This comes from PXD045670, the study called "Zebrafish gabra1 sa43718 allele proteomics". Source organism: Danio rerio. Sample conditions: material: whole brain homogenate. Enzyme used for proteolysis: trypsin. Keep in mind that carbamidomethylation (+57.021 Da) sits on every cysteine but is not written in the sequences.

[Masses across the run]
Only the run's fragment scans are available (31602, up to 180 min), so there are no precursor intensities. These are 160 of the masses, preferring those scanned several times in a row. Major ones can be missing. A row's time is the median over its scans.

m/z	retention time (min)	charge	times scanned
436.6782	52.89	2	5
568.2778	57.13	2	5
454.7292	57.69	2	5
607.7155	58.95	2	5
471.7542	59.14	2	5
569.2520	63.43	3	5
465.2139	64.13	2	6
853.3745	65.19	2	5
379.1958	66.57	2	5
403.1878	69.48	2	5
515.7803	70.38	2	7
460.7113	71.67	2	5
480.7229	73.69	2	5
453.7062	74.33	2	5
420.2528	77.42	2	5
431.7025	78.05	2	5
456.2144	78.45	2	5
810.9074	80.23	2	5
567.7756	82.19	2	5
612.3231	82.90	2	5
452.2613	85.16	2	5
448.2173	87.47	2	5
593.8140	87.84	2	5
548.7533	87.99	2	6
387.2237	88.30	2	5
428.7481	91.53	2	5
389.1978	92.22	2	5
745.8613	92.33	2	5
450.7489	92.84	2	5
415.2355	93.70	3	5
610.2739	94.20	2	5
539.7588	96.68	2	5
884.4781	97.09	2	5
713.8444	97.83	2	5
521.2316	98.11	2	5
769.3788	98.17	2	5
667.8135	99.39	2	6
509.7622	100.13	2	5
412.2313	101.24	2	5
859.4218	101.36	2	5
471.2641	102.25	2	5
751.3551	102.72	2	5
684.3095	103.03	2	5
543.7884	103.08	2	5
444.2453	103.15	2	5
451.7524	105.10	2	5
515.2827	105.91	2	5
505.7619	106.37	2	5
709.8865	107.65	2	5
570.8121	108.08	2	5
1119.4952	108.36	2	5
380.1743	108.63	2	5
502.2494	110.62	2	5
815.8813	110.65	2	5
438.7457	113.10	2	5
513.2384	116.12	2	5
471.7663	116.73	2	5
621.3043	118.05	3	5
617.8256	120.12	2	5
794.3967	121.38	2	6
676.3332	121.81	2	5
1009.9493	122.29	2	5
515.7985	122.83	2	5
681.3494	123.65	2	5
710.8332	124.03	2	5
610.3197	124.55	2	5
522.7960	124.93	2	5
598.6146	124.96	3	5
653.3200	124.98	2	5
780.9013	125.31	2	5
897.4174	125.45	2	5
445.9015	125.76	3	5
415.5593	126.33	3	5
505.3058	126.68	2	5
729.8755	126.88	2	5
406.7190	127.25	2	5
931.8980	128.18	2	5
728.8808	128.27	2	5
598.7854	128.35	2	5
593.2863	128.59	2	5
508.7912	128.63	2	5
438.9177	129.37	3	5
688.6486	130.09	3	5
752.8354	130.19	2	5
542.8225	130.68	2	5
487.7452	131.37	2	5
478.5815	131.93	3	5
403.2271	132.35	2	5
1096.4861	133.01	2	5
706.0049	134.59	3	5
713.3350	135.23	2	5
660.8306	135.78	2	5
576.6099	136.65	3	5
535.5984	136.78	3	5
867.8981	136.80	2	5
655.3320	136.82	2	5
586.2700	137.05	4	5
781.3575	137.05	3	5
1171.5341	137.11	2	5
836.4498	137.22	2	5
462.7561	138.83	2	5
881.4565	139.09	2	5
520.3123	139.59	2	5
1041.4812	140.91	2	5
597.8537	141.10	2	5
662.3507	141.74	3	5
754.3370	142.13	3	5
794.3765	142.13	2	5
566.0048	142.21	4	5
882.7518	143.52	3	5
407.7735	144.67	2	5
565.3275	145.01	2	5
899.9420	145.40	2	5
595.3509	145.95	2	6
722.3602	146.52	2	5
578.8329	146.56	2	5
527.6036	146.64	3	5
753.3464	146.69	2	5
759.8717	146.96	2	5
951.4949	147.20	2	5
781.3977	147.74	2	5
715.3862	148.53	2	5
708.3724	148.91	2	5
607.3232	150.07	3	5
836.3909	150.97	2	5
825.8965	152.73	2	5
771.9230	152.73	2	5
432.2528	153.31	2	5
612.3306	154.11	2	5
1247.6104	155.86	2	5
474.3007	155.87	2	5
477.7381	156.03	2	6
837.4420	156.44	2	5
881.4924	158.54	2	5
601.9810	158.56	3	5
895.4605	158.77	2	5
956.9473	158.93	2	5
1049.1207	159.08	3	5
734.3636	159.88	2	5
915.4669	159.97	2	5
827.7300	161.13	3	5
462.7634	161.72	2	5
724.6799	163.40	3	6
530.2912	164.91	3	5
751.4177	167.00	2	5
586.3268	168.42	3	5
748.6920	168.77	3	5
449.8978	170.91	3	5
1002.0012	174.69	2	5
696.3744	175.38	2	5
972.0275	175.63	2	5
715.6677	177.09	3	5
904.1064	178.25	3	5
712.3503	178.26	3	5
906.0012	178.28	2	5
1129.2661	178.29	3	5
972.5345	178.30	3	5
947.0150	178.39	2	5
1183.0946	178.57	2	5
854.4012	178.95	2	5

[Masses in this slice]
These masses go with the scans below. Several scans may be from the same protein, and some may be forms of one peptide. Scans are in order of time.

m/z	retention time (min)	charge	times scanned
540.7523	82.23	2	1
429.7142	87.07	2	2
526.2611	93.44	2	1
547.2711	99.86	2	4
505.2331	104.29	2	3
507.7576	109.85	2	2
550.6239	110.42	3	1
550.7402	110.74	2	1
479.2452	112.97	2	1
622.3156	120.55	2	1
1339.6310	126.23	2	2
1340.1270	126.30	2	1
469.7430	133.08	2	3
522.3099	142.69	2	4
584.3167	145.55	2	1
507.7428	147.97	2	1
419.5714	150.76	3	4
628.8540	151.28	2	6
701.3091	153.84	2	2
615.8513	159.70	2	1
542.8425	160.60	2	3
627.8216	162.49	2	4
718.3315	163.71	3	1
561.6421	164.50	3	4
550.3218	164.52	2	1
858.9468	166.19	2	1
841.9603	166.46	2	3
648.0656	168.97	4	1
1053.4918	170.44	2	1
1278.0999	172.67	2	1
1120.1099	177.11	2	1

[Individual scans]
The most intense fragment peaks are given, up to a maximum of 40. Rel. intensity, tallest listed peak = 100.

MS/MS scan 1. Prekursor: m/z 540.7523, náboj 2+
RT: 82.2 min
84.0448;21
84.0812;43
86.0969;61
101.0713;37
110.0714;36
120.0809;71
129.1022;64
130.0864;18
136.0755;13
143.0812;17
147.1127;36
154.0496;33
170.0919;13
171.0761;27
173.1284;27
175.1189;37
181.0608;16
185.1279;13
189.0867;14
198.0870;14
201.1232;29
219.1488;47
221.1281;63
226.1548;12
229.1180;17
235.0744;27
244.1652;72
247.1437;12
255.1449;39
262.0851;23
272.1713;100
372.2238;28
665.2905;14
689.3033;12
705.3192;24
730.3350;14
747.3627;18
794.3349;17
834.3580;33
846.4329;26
Best candidate: FVEENGTER (0.90)
Fragment ions: 120.0809 F immonium; 219.1488 a2; 175.1189 y1; 834.3580 y7; 705.3192 y6; 84.0448 E-H2O immonium; 247.1437 b2

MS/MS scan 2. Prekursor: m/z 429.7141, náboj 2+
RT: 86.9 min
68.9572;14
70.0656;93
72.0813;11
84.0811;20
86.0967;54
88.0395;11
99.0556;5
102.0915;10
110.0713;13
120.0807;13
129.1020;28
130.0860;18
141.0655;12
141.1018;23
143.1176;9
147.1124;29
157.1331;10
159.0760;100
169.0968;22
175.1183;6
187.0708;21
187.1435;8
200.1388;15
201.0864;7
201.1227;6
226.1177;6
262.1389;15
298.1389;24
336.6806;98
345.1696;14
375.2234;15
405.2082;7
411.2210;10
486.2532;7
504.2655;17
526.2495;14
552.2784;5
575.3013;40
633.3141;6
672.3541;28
Best candidate: DAPAELDK (0.99)
Fragment ions: 159.0760 a2; 336.6806 y6²⁺; 70.0656 P immonium; 86.0967 L/I immonium; 575.3013 y5; 147.1124 y1; 672.3541 y6; 129.1020 y1-H2O; 298.1389 internal PAE; 141.1018 internal AP-CO; 169.0968 internal AP; 187.0708 b2; 84.0811 K-NH3 immonium; 130.0860 y1-NH3; 504.2655 y4; 375.2234 y3; 262.1389 y2; 526.2495 internal PAELD; 88.0395 a1; 411.2210 internal PAEL; 201.0864 internal AE; 486.2532 y4-H2O

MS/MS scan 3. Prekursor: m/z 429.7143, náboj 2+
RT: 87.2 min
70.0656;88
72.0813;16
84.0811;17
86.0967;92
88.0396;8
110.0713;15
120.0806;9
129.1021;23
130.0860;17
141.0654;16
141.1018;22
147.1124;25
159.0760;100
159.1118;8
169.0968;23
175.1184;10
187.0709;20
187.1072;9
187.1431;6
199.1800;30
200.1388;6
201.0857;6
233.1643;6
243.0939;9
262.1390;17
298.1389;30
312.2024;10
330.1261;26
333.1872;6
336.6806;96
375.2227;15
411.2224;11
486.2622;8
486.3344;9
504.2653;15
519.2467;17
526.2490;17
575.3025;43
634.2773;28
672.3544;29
Same precursor as scan 2 and at about the same time. Shared peaks include scan 2's b2, y1, y2, y3, y4, y5, y6 and y6²⁺.
Best candidate: DAPAELDK (0.99)
Fragment ions: 159.0760 a2; 336.6806 y6²⁺; 86.0967 L/I immonium; 70.0656 P immonium; 575.3025 y5; 298.1389 internal PAE; 672.3544 y6; 147.1124 y1; 129.1021 y1-H2O; 169.0968 internal AP; 141.1018 internal AP-CO; 187.0709 b2; 84.0811 K-NH3 immonium; 130.0860 y1-NH3; 262.1390 y2; 526.2490 internal PAELD; 375.2227 y3; 504.2653 y4; 411.2224 internal PAEL; 88.0396 a1; 201.0857 internal AE

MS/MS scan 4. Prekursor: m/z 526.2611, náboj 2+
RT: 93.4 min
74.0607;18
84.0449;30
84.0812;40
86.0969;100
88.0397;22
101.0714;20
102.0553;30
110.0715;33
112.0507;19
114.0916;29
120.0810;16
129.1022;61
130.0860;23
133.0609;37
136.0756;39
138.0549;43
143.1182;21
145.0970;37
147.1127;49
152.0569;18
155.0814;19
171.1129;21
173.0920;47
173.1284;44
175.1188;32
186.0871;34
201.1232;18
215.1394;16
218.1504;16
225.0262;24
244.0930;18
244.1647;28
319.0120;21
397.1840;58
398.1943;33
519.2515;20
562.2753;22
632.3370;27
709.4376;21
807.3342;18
Best candidate: ANAYLEQSR (0.99)
Fragment ions: 86.0969 L/I immonium; 136.0756 Y immonium; 186.0871 b2; 175.1188 y1; 102.0553 E immonium; 84.0449 E-H2O immonium; 632.3370 y5; 101.0714 Q immonium; 519.2515 y4

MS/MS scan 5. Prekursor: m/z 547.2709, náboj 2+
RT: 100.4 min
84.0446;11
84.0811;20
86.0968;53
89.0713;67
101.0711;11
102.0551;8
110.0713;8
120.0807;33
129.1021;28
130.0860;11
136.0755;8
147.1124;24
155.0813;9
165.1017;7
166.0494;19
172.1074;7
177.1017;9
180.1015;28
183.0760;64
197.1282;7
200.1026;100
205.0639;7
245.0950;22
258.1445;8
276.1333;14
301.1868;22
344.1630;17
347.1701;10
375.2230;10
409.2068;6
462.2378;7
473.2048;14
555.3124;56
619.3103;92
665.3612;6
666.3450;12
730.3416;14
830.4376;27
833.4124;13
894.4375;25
Best candidate: AQFQPM(+15.99)VEK (0.99)
Fragment ions: 200.1026 b2; 619.3103 y5; 183.0760 b2-NH3; 555.3124 y5-CH4SO; 120.0807 F immonium; 129.1021 y1-H2O; 830.4376 y7-CH4SO; 894.4375 y7; 147.1124 y1; 245.0950 internal PM(+15.99); 84.0811 K-NH3 immonium; 344.1630 internal PM(+15.99)V; 276.1333 internal QF; 473.2048 internal PM(+15.99)VE; 730.3416 y6-NH3; 130.0860 y1-NH3; 84.0446 E-H2O immonium; 101.0711 Q immonium; 347.1701 b3; 375.2230 y3; 102.0551 E immonium; 258.1445 y2-H2O; 172.1074 a2

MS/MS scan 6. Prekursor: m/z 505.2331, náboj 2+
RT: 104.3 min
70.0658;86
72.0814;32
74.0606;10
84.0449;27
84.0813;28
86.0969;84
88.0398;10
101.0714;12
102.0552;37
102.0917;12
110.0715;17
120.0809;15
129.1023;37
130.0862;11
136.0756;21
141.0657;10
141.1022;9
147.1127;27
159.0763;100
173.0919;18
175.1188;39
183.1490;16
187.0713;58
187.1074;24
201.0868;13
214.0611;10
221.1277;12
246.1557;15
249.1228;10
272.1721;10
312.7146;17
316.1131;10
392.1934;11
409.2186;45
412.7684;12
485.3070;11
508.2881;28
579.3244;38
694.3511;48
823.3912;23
Best candidate: DAEDAVYAR (0.99)
Fragment ions: 159.0763 a2; 187.0713 b2; 694.3511 y6; 409.2186 y3; 175.1188 y1; 579.3244 y5; 102.0552 E immonium; 72.0814 V immonium; 508.2881 y4; 84.0449 E-H2O immonium; 823.3912 y7; 136.0756 Y immonium; 173.0919 internal AE-CO; 246.1557 y2; 201.0868 internal AE; 392.1934 y3-NH3; 88.0398 a1; 316.1131 b3

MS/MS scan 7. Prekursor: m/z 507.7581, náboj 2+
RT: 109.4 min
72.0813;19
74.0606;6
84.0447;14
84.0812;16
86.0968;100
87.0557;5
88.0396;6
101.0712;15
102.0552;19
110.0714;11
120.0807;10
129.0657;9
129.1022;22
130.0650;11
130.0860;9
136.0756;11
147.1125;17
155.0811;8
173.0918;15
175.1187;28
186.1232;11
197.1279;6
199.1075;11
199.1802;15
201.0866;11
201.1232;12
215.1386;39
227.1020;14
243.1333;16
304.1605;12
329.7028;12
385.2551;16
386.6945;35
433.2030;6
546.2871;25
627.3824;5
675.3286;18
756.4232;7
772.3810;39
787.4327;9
Best candidate: ELPESHFR (0.35); else something else (0.65)
Fragment ions: 86.0968 L/I immonium; 772.3810 y6; 215.1386 a2; 386.6945 y6²⁺; 175.1187 y1; 546.2871 y4; 102.0552 a1; 675.3286 y5; 243.1333 b2; 84.0447 E-H2O immonium; 110.0714 H immonium; 120.0807 F immonium

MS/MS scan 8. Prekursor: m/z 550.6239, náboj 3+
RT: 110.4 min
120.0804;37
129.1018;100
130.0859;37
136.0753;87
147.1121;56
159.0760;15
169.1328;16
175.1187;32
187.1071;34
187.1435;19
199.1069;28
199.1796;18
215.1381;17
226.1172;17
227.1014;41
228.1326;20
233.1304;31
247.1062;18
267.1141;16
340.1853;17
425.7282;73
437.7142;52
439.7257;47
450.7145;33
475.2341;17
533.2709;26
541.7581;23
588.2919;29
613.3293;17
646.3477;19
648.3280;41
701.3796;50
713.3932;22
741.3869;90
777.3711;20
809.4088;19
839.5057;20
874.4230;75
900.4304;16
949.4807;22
Best candidate: IDRLDGAHAPELTNK (0.90)
Fragment ions: 129.1018 y1-H2O; 741.3869 b7; 147.1121 y1; 701.3796 y6; 439.7257 b8²⁺; 130.0859 y1-NH3; 588.2919 b11²⁺; 949.4807 b9; 713.3932 a7; 340.1853 internal PEL; 613.3293 b5

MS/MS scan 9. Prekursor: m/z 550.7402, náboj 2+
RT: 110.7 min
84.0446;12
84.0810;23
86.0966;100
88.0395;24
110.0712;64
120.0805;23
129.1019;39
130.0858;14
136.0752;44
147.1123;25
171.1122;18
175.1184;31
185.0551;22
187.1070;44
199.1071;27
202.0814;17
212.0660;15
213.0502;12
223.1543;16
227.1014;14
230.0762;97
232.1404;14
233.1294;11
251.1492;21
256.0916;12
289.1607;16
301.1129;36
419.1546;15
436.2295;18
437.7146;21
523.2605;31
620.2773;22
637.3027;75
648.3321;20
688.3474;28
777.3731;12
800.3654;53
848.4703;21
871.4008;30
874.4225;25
Best candidate: DNAYNSFGGR (0.99)
Fragment ions: 230.0762 b2; 637.3027 y6; 800.3654 y7; 136.0752 Y immonium; 301.1129 b3; 523.2605 y5; 175.1184 y1; 871.4008 y8; 88.0395 a1; 120.0805 F immonium; 620.2773 y6-NH3; 436.2295 y4; 202.0814 a2; 289.1607 y3; 212.0660 b2-H2O; 232.1404 y2; 213.0502 b2-NH3

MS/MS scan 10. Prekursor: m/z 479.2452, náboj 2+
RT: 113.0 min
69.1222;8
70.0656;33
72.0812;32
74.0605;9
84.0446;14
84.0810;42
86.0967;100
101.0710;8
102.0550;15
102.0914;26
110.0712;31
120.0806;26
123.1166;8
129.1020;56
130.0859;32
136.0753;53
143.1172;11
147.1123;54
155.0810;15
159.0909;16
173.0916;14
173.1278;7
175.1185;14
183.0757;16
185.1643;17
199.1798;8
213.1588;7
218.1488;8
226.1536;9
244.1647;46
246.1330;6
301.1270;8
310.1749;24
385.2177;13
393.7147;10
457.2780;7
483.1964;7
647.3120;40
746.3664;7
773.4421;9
Best candidate: EAGGWNVPK (0.90)
Fragment ions: 129.1020 y1-H2O; 147.1123 y1; 244.1647 y2; 84.0810 K-NH3 immonium; 70.0656 P immonium; 72.0812 V immonium; 130.0859 y1-NH3; 159.0909 W immonium; 183.0757 b2-H2O; 102.0550 a1; 84.0446 E-H2O immonium; 173.0916 a2; 226.1536 y2-H2O; 301.1270 internal GGW; 457.2780 y4; 483.1964 b5-H2O

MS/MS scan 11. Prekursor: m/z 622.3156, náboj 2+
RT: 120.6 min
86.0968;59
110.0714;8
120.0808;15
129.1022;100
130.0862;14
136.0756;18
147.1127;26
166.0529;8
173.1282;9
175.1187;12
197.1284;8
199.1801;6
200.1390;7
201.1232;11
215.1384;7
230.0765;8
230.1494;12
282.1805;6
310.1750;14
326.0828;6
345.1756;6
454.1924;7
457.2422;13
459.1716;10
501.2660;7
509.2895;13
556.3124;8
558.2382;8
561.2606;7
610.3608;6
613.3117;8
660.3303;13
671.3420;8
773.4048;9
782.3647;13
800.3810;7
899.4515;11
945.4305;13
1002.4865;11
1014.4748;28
Best candidate: TKDVEDVFYK (0.99)
Fragment ions: 129.1022 y1-H2O; 1014.4748 y8; 147.1127 y1; 136.0756 Y immonium; 120.0808 F immonium; 130.0862 y1-NH3; 310.1750 y2; 457.2422 y3; 782.3647 y6-H2O; 230.1494 b2; 899.4515 y7; 459.1716 internal DVED; 671.3420 y5; 556.3124 y4; 613.3117 precursor-H2O²⁺; 800.3810 y6; 345.1756 b3

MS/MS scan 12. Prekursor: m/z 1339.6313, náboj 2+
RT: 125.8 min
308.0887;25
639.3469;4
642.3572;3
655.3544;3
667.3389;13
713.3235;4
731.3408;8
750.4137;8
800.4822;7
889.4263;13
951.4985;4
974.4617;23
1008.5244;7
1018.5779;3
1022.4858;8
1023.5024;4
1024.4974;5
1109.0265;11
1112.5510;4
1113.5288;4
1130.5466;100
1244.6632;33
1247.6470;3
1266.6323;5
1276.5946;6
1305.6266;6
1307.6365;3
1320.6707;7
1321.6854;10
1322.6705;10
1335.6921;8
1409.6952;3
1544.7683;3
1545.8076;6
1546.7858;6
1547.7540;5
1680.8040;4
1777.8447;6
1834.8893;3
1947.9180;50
Best candidate: HQYNAFNAM(+15.99)LENVRKDPENSER (0.50); else something else (0.50)
Fragment ions: 1130.5466 y9; 1947.9180 b16; 974.4617 y8; 731.3408 y6; 1024.4974 y17-NH3²⁺; 713.3235 y6-H2O; 1112.5510 y9-H2O; 1113.5288 y9-NH3

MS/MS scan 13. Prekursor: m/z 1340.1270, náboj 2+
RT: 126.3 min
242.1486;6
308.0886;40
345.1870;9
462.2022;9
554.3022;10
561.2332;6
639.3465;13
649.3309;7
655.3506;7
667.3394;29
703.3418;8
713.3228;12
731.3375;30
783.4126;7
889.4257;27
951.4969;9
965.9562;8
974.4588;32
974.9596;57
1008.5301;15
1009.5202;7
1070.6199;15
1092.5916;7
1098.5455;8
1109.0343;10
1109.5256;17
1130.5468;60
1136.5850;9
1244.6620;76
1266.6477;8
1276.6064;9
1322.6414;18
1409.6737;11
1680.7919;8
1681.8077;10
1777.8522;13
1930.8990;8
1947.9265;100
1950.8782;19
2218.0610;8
Best candidate: HQYNAFNAM(+15.99)LENVRKDPENSER via the M+1 peak (0.60); else something else (0.40)
Fragment ions: 1947.9265 b16; 1130.5468 y9; 974.4588 y8; 731.3375 y6; 713.3228 y6-H2O; 1930.8990 b16-NH3; 965.9562 b16-NH3²⁺

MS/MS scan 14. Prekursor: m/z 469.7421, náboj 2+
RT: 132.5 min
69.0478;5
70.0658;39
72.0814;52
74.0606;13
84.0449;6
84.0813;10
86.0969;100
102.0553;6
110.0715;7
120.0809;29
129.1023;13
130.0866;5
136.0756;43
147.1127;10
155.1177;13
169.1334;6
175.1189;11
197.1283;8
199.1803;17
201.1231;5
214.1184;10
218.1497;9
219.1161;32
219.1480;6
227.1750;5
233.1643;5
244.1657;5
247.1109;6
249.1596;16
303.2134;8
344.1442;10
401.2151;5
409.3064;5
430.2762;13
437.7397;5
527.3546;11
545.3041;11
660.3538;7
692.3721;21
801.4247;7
Best candidate: M(+15.99)VFDVVGR (0.99)
Fragment ions: 72.0814 V immonium; 219.1161 a2; 120.0809 F immonium; 692.3721 y6; 430.2762 y4; 175.1189 y1; 545.3041 y5; 247.1109 b2; 437.7397 precursor-CH4SO²⁺

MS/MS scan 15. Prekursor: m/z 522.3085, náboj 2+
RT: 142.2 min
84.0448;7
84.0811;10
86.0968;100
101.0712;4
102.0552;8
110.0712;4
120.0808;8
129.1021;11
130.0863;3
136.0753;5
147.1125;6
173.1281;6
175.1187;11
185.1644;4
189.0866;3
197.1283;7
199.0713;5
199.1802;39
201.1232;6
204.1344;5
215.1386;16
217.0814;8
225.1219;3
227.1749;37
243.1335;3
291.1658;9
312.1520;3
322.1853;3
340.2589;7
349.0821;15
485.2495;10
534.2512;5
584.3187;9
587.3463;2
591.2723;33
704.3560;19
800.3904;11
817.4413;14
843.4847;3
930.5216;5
Best candidate: LLLLGGGESGK (0.99)
Fragment ions: 86.0968 L/I immonium; 199.1802 a2; 227.1749 b2; 591.2723 y7; 704.3560 y8; 817.4413 y9; 129.1021 y1-H2O; 84.0811 K-NH3 immonium; 291.1658 y3; 102.0552 E immonium; 217.0814 internal ES; 84.0448 E-H2O immonium; 340.2589 b3; 147.1125 y1; 930.5216 y10; 199.0713 internal ES-H2O; 204.1344 y2; 534.2512 y6; 130.0863 y1-NH3; 189.0866 internal ES-CO

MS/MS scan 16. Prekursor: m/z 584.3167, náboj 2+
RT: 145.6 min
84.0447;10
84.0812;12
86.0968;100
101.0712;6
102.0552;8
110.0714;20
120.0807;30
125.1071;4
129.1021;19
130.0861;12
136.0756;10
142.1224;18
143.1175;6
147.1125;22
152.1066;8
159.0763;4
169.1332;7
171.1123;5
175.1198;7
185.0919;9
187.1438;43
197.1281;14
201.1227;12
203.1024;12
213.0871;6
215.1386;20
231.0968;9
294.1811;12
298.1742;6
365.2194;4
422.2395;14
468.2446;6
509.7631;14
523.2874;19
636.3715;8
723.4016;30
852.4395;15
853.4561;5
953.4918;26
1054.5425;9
Best candidate: LTTESLTGAFK (0.99)
Fragment ions: 86.0968 L/I immonium; 187.1438 a2; 723.4016 y7; 120.0807 F immonium; 953.4918 y9; 147.1125 y1; 215.1386 b2; 129.1021 y1-H2O; 523.2874 y5; 852.4395 y8; 422.2395 y4; 197.1281 b2-H2O; 294.1811 y2; 84.0812 K-NH3 immonium; 130.0861 y1-NH3; 201.1227 internal SL; 203.1024 internal TT; 84.0447 E-H2O immonium; 1054.5425 y10; 231.0968 internal TE; 185.0919 internal TT-H2O; 636.3715 y6; 102.0552 E immonium; 468.2446 y9-H2O²⁺; 213.0871 internal TE-H2O; 298.1742 b3-H2O; 159.0763 internal TG; 365.2194 y3

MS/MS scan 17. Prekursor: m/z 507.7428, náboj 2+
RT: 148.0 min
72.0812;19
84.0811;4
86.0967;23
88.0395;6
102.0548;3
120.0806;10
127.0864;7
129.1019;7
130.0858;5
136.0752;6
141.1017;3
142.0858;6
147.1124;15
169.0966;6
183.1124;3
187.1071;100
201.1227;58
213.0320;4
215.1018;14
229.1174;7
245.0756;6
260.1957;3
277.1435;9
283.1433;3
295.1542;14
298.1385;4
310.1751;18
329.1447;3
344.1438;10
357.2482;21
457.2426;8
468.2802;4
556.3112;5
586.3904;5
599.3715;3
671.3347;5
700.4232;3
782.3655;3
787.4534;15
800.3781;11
Compared with scan 11, this peptide measures about 229.15 Da lighter. Shared peaks include that scan's y1, y2, y3, y4, y5 and y6.
Best candidate: DVEDVFYK (0.99)
Fragment ions: 187.1071 a2; 72.0812 V immonium; 310.1751 y2; 147.1124 y1; 215.1018 b2; 800.3781 y6; 120.0806 F immonium; 344.1438 b3; 457.2426 y3; 129.1019 y1-H2O; 136.0752 Y immonium; 245.0756 internal ED; 88.0395 a1; 130.0858 y1-NH3; 556.3112 y4; 671.3347 y5; 84.0811 K-NH3 immonium; 102.0548 E immonium; 782.3655 y6-H2O
Probable second peptide in the scan: DLSTIEPLK [z=2] - 229.1174 b2; 260.1957 y2; 357.2482 y3; 599.3715 y5; 700.4232 y6; 787.4534 y7

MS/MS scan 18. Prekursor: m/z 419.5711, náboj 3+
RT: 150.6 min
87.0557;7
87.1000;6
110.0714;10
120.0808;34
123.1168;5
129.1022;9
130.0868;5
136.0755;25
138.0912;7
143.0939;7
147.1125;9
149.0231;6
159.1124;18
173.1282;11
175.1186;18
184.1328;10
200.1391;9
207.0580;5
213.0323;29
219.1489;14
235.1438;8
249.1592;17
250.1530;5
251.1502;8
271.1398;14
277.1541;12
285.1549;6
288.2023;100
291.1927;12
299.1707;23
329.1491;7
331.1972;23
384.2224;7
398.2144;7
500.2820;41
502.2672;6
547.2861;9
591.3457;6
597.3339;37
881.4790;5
Best candidate: IYVGNLPPDIR (0.99)
Fragment ions: 288.2023 y2; 500.2820 y4; 597.3339 y5; 136.0755 Y immonium; 299.1707 y5²⁺; 175.1186 y1; 249.1592 a2; 271.1398 internal VGN; 277.1541 b2; 547.2861 b5; 87.0557 N immonium; 384.2224 internal VGNL; 285.1549 internal GNL; 881.4790 y8

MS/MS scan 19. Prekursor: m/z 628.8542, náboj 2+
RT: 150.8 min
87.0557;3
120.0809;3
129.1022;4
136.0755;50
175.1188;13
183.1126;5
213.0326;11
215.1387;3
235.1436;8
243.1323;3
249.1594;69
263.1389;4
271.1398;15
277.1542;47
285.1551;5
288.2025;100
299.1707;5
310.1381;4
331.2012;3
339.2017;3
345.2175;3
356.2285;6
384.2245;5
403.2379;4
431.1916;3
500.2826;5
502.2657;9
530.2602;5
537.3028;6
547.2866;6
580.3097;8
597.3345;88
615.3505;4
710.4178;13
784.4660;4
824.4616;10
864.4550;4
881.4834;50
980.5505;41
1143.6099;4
Same neutral mass as scan 18, at another charge and at about the same time. The peaks in common include that scan's b2, b5, y1, y2, y4, y5, y5²⁺ and y8.
Best candidate: IYVGNLPPDIR (0.99)
Fragment ions: 288.2025 y2; 597.3345 y5; 249.1594 a2; 881.4834 y8; 136.0755 Y immonium; 277.1542 b2; 980.5505 y9; 271.1398 internal VGN; 710.4178 y6; 175.1188 y1; 824.4616 y7; 580.3097 y5-NH3; 235.1436 internal YV-CO; 547.2866 b5; 500.2826 y4; 530.2602 b5-NH3; 285.1551 internal GNL; 299.1707 y5²⁺; 384.2245 internal VGNL; 263.1389 internal YV; 310.1381 internal PPD; 1143.6099 y10; 864.4550 y8-NH3; 87.0557 N immonium

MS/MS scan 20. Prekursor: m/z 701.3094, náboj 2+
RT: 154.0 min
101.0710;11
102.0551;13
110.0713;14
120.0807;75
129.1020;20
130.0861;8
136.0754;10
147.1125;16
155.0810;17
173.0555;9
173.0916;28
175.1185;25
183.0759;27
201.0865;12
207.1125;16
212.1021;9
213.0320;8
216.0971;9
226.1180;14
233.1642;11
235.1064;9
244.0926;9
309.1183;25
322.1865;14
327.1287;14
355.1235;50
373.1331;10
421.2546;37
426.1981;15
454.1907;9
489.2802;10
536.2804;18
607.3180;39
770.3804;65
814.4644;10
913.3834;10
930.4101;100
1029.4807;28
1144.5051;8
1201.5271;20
Best candidate: EAGDVCYADVFR (0.99)
Fragment ions: 930.4101 y7; 120.0807 F immonium; 770.3804 y6; 355.1235 b4-H2O; 607.3180 y5; 421.2546 y3; 1029.4807 y8; 173.0916 a2; 183.0759 b2-H2O; 175.1185 y1; 1201.5271 y10; 536.2804 y4; 207.1125 internal YA-CO; 322.1865 y2; 102.0551 a1; 201.0865 b2; 913.3834 y7-NH3; 136.0754 Y immonium; 373.1331 b4; 244.0926 internal AGD; 454.1907 b5-H2O; 173.0555 internal GD; 235.1064 internal YA; 1144.5051 y9

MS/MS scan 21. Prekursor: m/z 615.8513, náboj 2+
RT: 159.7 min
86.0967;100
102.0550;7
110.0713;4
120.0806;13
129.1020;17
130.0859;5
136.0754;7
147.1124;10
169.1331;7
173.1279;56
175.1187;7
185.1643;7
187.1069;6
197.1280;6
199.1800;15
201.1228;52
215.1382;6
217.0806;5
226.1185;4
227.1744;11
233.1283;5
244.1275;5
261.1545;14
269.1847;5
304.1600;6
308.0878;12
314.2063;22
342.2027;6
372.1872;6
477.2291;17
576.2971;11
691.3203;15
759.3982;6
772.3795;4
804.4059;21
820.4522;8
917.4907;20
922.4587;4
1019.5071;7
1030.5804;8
Best candidate: SLILLDVSENK (0.99)
Fragment ions: 86.0967 L/I immonium; 173.1279 a2; 201.1228 b2; 314.2063 b3; 804.4059 y7; 917.4907 y8; 129.1020 y1-H2O; 477.2291 y4; 199.1800 internal LI-CO; 691.3203 y6; 261.1545 y2; 576.2971 y5; 227.1744 internal LI; 147.1124 y1; 1030.5804 y9; 102.0550 E immonium; 342.2027 internal LLD; 187.1069 internal VS; 372.1872 y3-H2O; 130.0859 y1-NH3; 217.0806 internal SE; 244.1275 y2-NH3

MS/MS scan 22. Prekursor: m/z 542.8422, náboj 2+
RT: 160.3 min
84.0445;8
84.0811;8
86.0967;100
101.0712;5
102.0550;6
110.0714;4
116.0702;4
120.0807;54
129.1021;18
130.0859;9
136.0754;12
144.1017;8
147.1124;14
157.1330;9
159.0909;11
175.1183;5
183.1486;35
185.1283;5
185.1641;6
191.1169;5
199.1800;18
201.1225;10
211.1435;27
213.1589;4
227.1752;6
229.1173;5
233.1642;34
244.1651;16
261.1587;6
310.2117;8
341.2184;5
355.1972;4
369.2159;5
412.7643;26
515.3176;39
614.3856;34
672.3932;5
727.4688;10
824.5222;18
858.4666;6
Best candidate: FIPIVPTGIK (0.99)
Fragment ions: 86.0967 L/I immonium; 120.0807 F immonium; 515.3176 y5; 183.1486 internal IP-CO; 233.1642 a2; 614.3856 y6; 211.1435 internal IP; 412.7643 y8²⁺; 824.5222 y8; 129.1021 y1-H2O; 147.1124 y1; 727.4688 y7; 130.0859 y1-NH3; 84.0811 K-NH3 immonium; 310.2117 internal PIV; 261.1587 b2; 185.1641 internal IV-CO; 355.1972 internal VPTG; 213.1589 internal IV

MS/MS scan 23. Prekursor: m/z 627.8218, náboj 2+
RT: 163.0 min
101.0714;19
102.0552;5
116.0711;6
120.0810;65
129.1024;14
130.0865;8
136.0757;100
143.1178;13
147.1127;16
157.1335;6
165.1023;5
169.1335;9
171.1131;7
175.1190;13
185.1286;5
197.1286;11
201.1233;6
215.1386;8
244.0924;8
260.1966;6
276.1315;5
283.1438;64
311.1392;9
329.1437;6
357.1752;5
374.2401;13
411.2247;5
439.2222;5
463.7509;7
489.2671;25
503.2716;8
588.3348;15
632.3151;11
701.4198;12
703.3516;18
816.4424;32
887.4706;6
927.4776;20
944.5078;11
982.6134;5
Best candidate: YFQDLVDNLK (0.99)
Fragment ions: 136.0757 Y immonium; 120.0810 F immonium; 283.1438 a2; 816.4424 y7; 489.2671 y4; 927.4776 y8-NH3; 101.0714 Q immonium; 147.1127 y1; 588.3348 y5; 129.1024 y1-H2O; 374.2401 y3; 701.4198 y6; 944.5078 y8; 311.1392 b2; 244.0924 internal QD; 130.0865 y1-NH3; 463.7509 y8-H2O²⁺; 260.1966 y2; 329.1437 internal VDN; 357.1752 internal QDL

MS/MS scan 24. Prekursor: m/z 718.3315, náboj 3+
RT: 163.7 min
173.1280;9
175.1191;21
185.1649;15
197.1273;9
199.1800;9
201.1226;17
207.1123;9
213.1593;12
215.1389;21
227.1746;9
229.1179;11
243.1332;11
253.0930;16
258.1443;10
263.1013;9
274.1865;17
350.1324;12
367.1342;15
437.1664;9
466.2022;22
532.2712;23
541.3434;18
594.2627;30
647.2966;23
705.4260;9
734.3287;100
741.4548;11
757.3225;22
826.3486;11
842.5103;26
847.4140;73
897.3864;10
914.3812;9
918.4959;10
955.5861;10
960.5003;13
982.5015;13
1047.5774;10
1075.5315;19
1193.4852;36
Best candidate: DHNVQYSSFDILSDEEVR (0.99)
Fragment ions: 734.3287 y6; 847.4140 y7; 1193.4852 b10; 594.2627 b5; 647.2966 y5; 532.2712 y4; 757.3225 b6; 466.2022 b4; 175.1191 y1; 1075.5315 y9; 201.1226 internal LS; 274.1865 y2; 253.0930 b2; 367.1342 b3; 960.5003 y8; 350.1324 internal SFD; 826.3486 b7-H2O; 229.1179 internal DI; 199.1800 internal IL-CO; 173.1280 internal LS-CO; 227.1746 internal IL; 437.1664 internal SSFD; 263.1013 internal FD

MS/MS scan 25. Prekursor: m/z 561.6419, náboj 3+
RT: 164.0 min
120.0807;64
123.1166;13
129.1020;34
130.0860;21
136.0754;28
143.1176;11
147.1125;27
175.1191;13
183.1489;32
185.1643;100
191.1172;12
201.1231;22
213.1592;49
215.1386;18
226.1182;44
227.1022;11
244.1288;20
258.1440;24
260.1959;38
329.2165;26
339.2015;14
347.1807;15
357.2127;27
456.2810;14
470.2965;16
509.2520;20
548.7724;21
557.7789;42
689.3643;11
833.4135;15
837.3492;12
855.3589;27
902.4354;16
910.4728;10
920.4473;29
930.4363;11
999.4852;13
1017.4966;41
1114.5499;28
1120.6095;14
Best candidate: VIVSGLPPSGSWQDLK (0.99)
Fragment ions: 185.1643 a2; 213.1592 b2; 226.1182 internal VSG-H2O; 557.7789 y10²⁺; 1017.4966 y9; 260.1959 y2; 129.1020 y1-H2O; 920.4473 y8; 1114.5499 y10; 147.1125 y1; 357.2127 y3-H2O; 258.1440 internal SGL; 548.7724 y10-H2O²⁺; 130.0860 y1-NH3; 244.1288 internal VSG; 509.2520 y9²⁺; 902.4354 y8-H2O; 833.4135 y7; 456.2810 b5; 999.4852 y9-H2O; 689.3643 y5

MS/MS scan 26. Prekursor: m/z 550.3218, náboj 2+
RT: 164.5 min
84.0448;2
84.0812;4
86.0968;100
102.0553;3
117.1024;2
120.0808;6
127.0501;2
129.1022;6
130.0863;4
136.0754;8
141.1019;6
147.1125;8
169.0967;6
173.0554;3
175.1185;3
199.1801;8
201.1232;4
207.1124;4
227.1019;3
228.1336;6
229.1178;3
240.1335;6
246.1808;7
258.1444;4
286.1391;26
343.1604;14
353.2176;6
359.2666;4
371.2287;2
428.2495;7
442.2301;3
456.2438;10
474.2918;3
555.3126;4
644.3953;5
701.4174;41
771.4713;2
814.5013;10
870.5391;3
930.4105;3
Best candidate: GDLIGGLDIVK (0.99)
Fragment ions: 86.0968 L/I immonium; 701.4174 y7; 286.1391 b3; 343.1604 internal GGLD; 814.5013 y8; 456.2438 b5; 147.1125 y1; 246.1808 y2; 428.2495 a5; 228.1336 internal IGG; 129.1022 y1-H2O; 644.3953 y6; 84.0812 K-NH3 immonium; 258.1444 a3; 130.0863 y1-NH3; 201.1232 internal DL-CO; 359.2666 y3; 229.1178 internal DL; 173.0554 b2; 474.2918 y4

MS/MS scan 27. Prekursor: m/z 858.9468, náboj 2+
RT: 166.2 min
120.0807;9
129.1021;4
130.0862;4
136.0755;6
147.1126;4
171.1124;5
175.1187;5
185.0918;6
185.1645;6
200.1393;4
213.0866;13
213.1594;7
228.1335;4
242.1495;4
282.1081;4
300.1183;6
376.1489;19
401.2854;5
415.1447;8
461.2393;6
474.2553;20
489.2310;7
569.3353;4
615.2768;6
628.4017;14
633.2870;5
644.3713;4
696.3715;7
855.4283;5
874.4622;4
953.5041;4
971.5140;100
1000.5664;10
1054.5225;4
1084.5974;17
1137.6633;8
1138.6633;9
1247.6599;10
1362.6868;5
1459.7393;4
Best candidate: IGSPDYLPTEQDILR (0.99)
Fragment ions: 971.5140 y8; 376.1489 internal PDY; 1084.5974 y9; 213.0866 internal PD; 1247.6599 y10; 489.2310 internal PDYL; 300.1183 internal SPD; 136.0755 Y immonium; 185.0918 internal SP; 615.2768 b6-H2O; 175.1187 y1; 401.2854 y3; 1362.6868 y11; 633.2870 b6; 171.1124 b2; 644.3713 y5; 1459.7393 y12; 874.4622 y7; 282.1081 internal SPD-H2O; 953.5041 y8-H2O

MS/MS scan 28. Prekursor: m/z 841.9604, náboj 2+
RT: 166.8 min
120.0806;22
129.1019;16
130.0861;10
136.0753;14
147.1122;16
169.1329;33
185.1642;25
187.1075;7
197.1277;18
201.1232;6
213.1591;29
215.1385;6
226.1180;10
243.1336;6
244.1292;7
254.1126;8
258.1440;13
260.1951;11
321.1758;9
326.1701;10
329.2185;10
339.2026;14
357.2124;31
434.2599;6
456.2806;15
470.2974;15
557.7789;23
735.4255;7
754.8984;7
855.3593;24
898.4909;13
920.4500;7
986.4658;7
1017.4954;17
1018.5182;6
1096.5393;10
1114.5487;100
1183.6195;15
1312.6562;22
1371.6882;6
Same neutral mass as scan 25, at another charge, but 3 min later. Recurring here: that scan's b2, b5, y1, y2, y8, y9, y10 and y10²⁺.
Best candidate: VIVSGLPPSGSWQDLK (0.99)
Fragment ions: 1114.5487 y10; 357.2124 y3-H2O; 213.1591 b2; 185.1642 a2; 557.7789 y10²⁺; 1017.4954 y9; 147.1122 y1; 129.1019 y1-H2O; 456.2806 b5; 258.1440 internal SGL; 260.1951 y2; 1096.5393 y10-H2O; 130.0861 y1-NH3; 226.1180 internal VSG-H2O; 244.1292 internal VSG; 187.1075 internal VS; 920.4500 y8; 1371.6882 y13
Probable second peptide in the scan: SSPVEGDLYTSLLSSK [z=2] - 321.1758 y3; 434.2599 y4; 735.4255 y7; 898.4909 y8; 1183.6195 y11; 1312.6562 y12

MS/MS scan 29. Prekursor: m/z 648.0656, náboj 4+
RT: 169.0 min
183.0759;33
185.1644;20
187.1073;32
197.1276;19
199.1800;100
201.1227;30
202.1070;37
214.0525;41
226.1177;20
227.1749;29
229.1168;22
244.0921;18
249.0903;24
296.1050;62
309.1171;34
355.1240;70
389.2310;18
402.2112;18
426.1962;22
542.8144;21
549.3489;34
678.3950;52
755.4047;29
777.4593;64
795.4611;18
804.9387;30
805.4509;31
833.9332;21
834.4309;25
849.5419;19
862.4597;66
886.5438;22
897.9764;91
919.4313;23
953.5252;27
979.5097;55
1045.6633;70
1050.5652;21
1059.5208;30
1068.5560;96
Best candidate: EAGDVCYADVFRDGTGVVEFVRK (0.90)
Fragment ions: 897.9764 y16²⁺; 355.1240 b4-H2O; 862.4597 y15²⁺; 777.4593 y6; 979.5097 y17²⁺; 678.3950 y5; 549.3489 y4; 183.0759 b2-H2O; 804.9387 y14²⁺; 1059.5208 y18²⁺; 755.4047 y13²⁺; 244.0921 internal AGD; 389.2310 y6²⁺

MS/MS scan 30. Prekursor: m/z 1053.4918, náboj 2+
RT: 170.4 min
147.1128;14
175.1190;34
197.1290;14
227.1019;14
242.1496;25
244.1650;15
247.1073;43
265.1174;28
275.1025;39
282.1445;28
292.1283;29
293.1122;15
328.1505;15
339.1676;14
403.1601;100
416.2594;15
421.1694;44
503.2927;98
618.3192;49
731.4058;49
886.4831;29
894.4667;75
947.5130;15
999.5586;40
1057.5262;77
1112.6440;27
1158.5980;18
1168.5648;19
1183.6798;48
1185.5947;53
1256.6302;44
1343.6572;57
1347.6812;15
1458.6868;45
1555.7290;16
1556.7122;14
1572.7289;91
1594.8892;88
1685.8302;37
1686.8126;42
Best candidate: EYQLNDSAQYYLDSLQR (0.99)
Fragment ions: 403.1601 b3-H2O; 503.2927 y4; 1572.7289 y13; 1057.5262 y8; 894.4667 y7; 1343.6572 y11; 1185.5947 y9; 618.3192 y5; 731.4058 y6; 1458.6868 y12; 1256.6302 y10; 421.1694 b3; 275.1025 b2-H2O; 1685.8302 y14; 175.1190 y1; 292.1283 internal YQ; 265.1174 a2; 242.1496 internal QL; 1168.5648 y9-NH3; 416.2594 y3; 293.1122 b2

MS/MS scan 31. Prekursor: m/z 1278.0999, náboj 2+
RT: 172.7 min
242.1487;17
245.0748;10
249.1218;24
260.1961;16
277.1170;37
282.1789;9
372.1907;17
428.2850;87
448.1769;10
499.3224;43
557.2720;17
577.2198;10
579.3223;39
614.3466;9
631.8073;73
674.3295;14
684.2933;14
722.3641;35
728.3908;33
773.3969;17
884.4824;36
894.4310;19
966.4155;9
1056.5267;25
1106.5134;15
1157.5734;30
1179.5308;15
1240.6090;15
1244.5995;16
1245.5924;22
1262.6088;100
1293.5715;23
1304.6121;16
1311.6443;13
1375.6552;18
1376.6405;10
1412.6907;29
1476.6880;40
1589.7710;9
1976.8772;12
Best candidate: GGPPFAFVEFEDPRDAEDAVYAR (0.60); else something else (0.40)
Fragment ions: 1262.6088 y11; 631.8073 y11²⁺; 579.3223 y5; 1293.5715 b12; 1245.5924 y11-NH3; 894.4310 y8; 773.3969 b8; 1244.5995 y11-H2O; 684.2933 internal PRDAED; 674.3295 b7; 1976.8772 b18

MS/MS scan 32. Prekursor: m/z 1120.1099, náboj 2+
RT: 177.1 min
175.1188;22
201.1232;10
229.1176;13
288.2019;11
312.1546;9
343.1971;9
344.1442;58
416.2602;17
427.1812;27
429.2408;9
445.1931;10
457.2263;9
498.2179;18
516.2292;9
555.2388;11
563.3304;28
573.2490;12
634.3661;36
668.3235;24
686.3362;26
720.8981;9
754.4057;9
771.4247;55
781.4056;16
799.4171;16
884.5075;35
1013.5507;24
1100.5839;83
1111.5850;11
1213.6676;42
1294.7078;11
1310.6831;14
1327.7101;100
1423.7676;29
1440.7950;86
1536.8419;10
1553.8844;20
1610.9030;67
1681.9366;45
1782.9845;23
Best candidate: IDDLTAGLLNLSELHAFQLR (0.75); else something else (0.25)
Fragment ions: 1327.7101 y11; 1440.7950 y12; 1100.5839 y9; 1610.9030 y14; 344.1442 b3; 771.4247 y6; 1681.9366 y15; 1213.6676 y10; 634.3661 y5; 884.5075 y7; 1423.7676 y12-NH3; 563.3304 y4; 686.3362 b7; 1013.5507 y8; 668.3235 b7-H2O; 1782.9845 y16; 175.1188 y1; 1553.8844 y13; 416.2602 y3; 799.4171 b8; 781.4056 b8-H2O; 1310.6831 y11-NH3; 229.1176 b2; 1111.5850 precursor-NH3²⁺; 288.2019 y2; 445.1931 internal DDLT; 201.1232 a2; 1536.8419 y13-NH3; 457.2263 b4; 754.4057 y6-NH3; 720.8981 y12²⁺; 343.1971 internal LTAG

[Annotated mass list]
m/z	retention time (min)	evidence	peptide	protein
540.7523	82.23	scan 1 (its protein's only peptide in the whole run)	FVEENGTER	acaa1 (rests on one peptide)
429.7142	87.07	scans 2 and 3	DAPAELDK	afp4
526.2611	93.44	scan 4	ANAYLEQSR	afp4
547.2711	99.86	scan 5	AQFQPM(+15.99)VEK	afp4
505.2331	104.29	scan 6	DAEDAVYAR	srsf1a
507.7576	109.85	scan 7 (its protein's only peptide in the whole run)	ELPESHFR (only a guess)	arhgap31, if the peptide is right (rests on one peptide)
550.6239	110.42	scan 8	IDRLDGAHAPELTNK	glrx3
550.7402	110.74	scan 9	DNAYNSFGGR	ddx3xb
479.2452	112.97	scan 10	EAGGWNVPK	ddx3xb
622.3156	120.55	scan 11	TKDVEDVFYK	srsf1a (or a close relative)
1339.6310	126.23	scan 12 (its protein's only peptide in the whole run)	HQYNAFNAM(+15.99)LENVRKDPENSER (uncertain)	rpz2, if the peptide is right (rests on one peptide)
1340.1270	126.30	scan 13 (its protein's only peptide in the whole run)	HQYNAFNAM(+15.99)LENVRKDPENSER via the M+1 peak (uncertain)	rpz2, if the peptide is right (rests on one peptide)
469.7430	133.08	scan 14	M(+15.99)VFDVVGR	gnao1b
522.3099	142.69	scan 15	LLLLGGGESGK	gnao1b
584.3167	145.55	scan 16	LTTESLTGAFK	lum
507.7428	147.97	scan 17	DVEDVFYK	srsf1a (or a close relative)
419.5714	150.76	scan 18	IYVGNLPPDIR	srsf1a (or a close relative)
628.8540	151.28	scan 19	IYVGNLPPDIR	srsf1a (or a close relative)
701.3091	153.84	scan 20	EAGDVCYADVFR	srsf1a (or a close relative)
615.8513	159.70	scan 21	SLILLDVSENK	lum
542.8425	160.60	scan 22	FIPIVPTGIK	lum
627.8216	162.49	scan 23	YFQDLVDNLK	afp4
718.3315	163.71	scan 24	DHNVQYSSFDILSDEEVR	glrx3
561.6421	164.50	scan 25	VIVSGLPPSGSWQDLK	srsf1a (or a close relative)
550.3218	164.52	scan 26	GDLIGGLDIVK	glrx3
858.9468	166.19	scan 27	IGSPDYLPTEQDILR	gnao1b
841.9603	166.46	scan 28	VIVSGLPPSGSWQDLK	srsf1a (or a close relative)
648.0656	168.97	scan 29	EAGDVCYADVFRDGTGVVEFVRK	srsf1a (or a close relative)
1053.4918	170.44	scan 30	EYQLNDSAQYYLDSLQR	gnao1b
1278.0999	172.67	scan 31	GGPPFAFVEFEDPRDAEDAVYAR (uncertain)	srsf1a, if the peptide is right
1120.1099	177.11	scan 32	IDDLTAGLLNLSELHAFQLR (uncertain)	-

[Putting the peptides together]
- Scans 2, 3, 4, 5 and 23: 4 peptides of Antifreeze protein type IV (afp4, Q4L216). These scans cover residues 26-33, 37-46 and 57-74 of its 130 residues.
- Scans 6, 11, 17, 18, 19, 20, 25, 28 and 29: 7 peptides of Serine/arginine-rich splicing factor 1A (srsf1a, Q7SXP4). These scans cover residues 17-37, 65-73, 132-147 and 152-174 of its 257 residues. 6 of the peptides could also come from a close relative. Scan 31 may belong here too.
- Scans 8, 24 and 26: 3 peptides of Glutaredoxin 3 (glrx3, Q5XJ54). These scans cover residues 88-102, 162-179 and 300-310 of its 326 residues.
- Scans 9 and 10: 2 peptides of RNA helicase (ddx3xb, Q6PBB2). These scans cover residues 104-122 of its 688 residues.
- Scans 14, 15, 27 and 30: 4 peptides of Guanine nucleotide-binding protein G(o) subunit alpha (gnao1b, Q6P967). These scans cover residues 36-46, 106-113 and 146-177 of its 354 residues.
- Scans 16, 21 and 22: 3 peptides of Lumican (lum, Q6IQQ7). These scans cover residues 64-73, 177-187 and 191-201 of its 344 residues.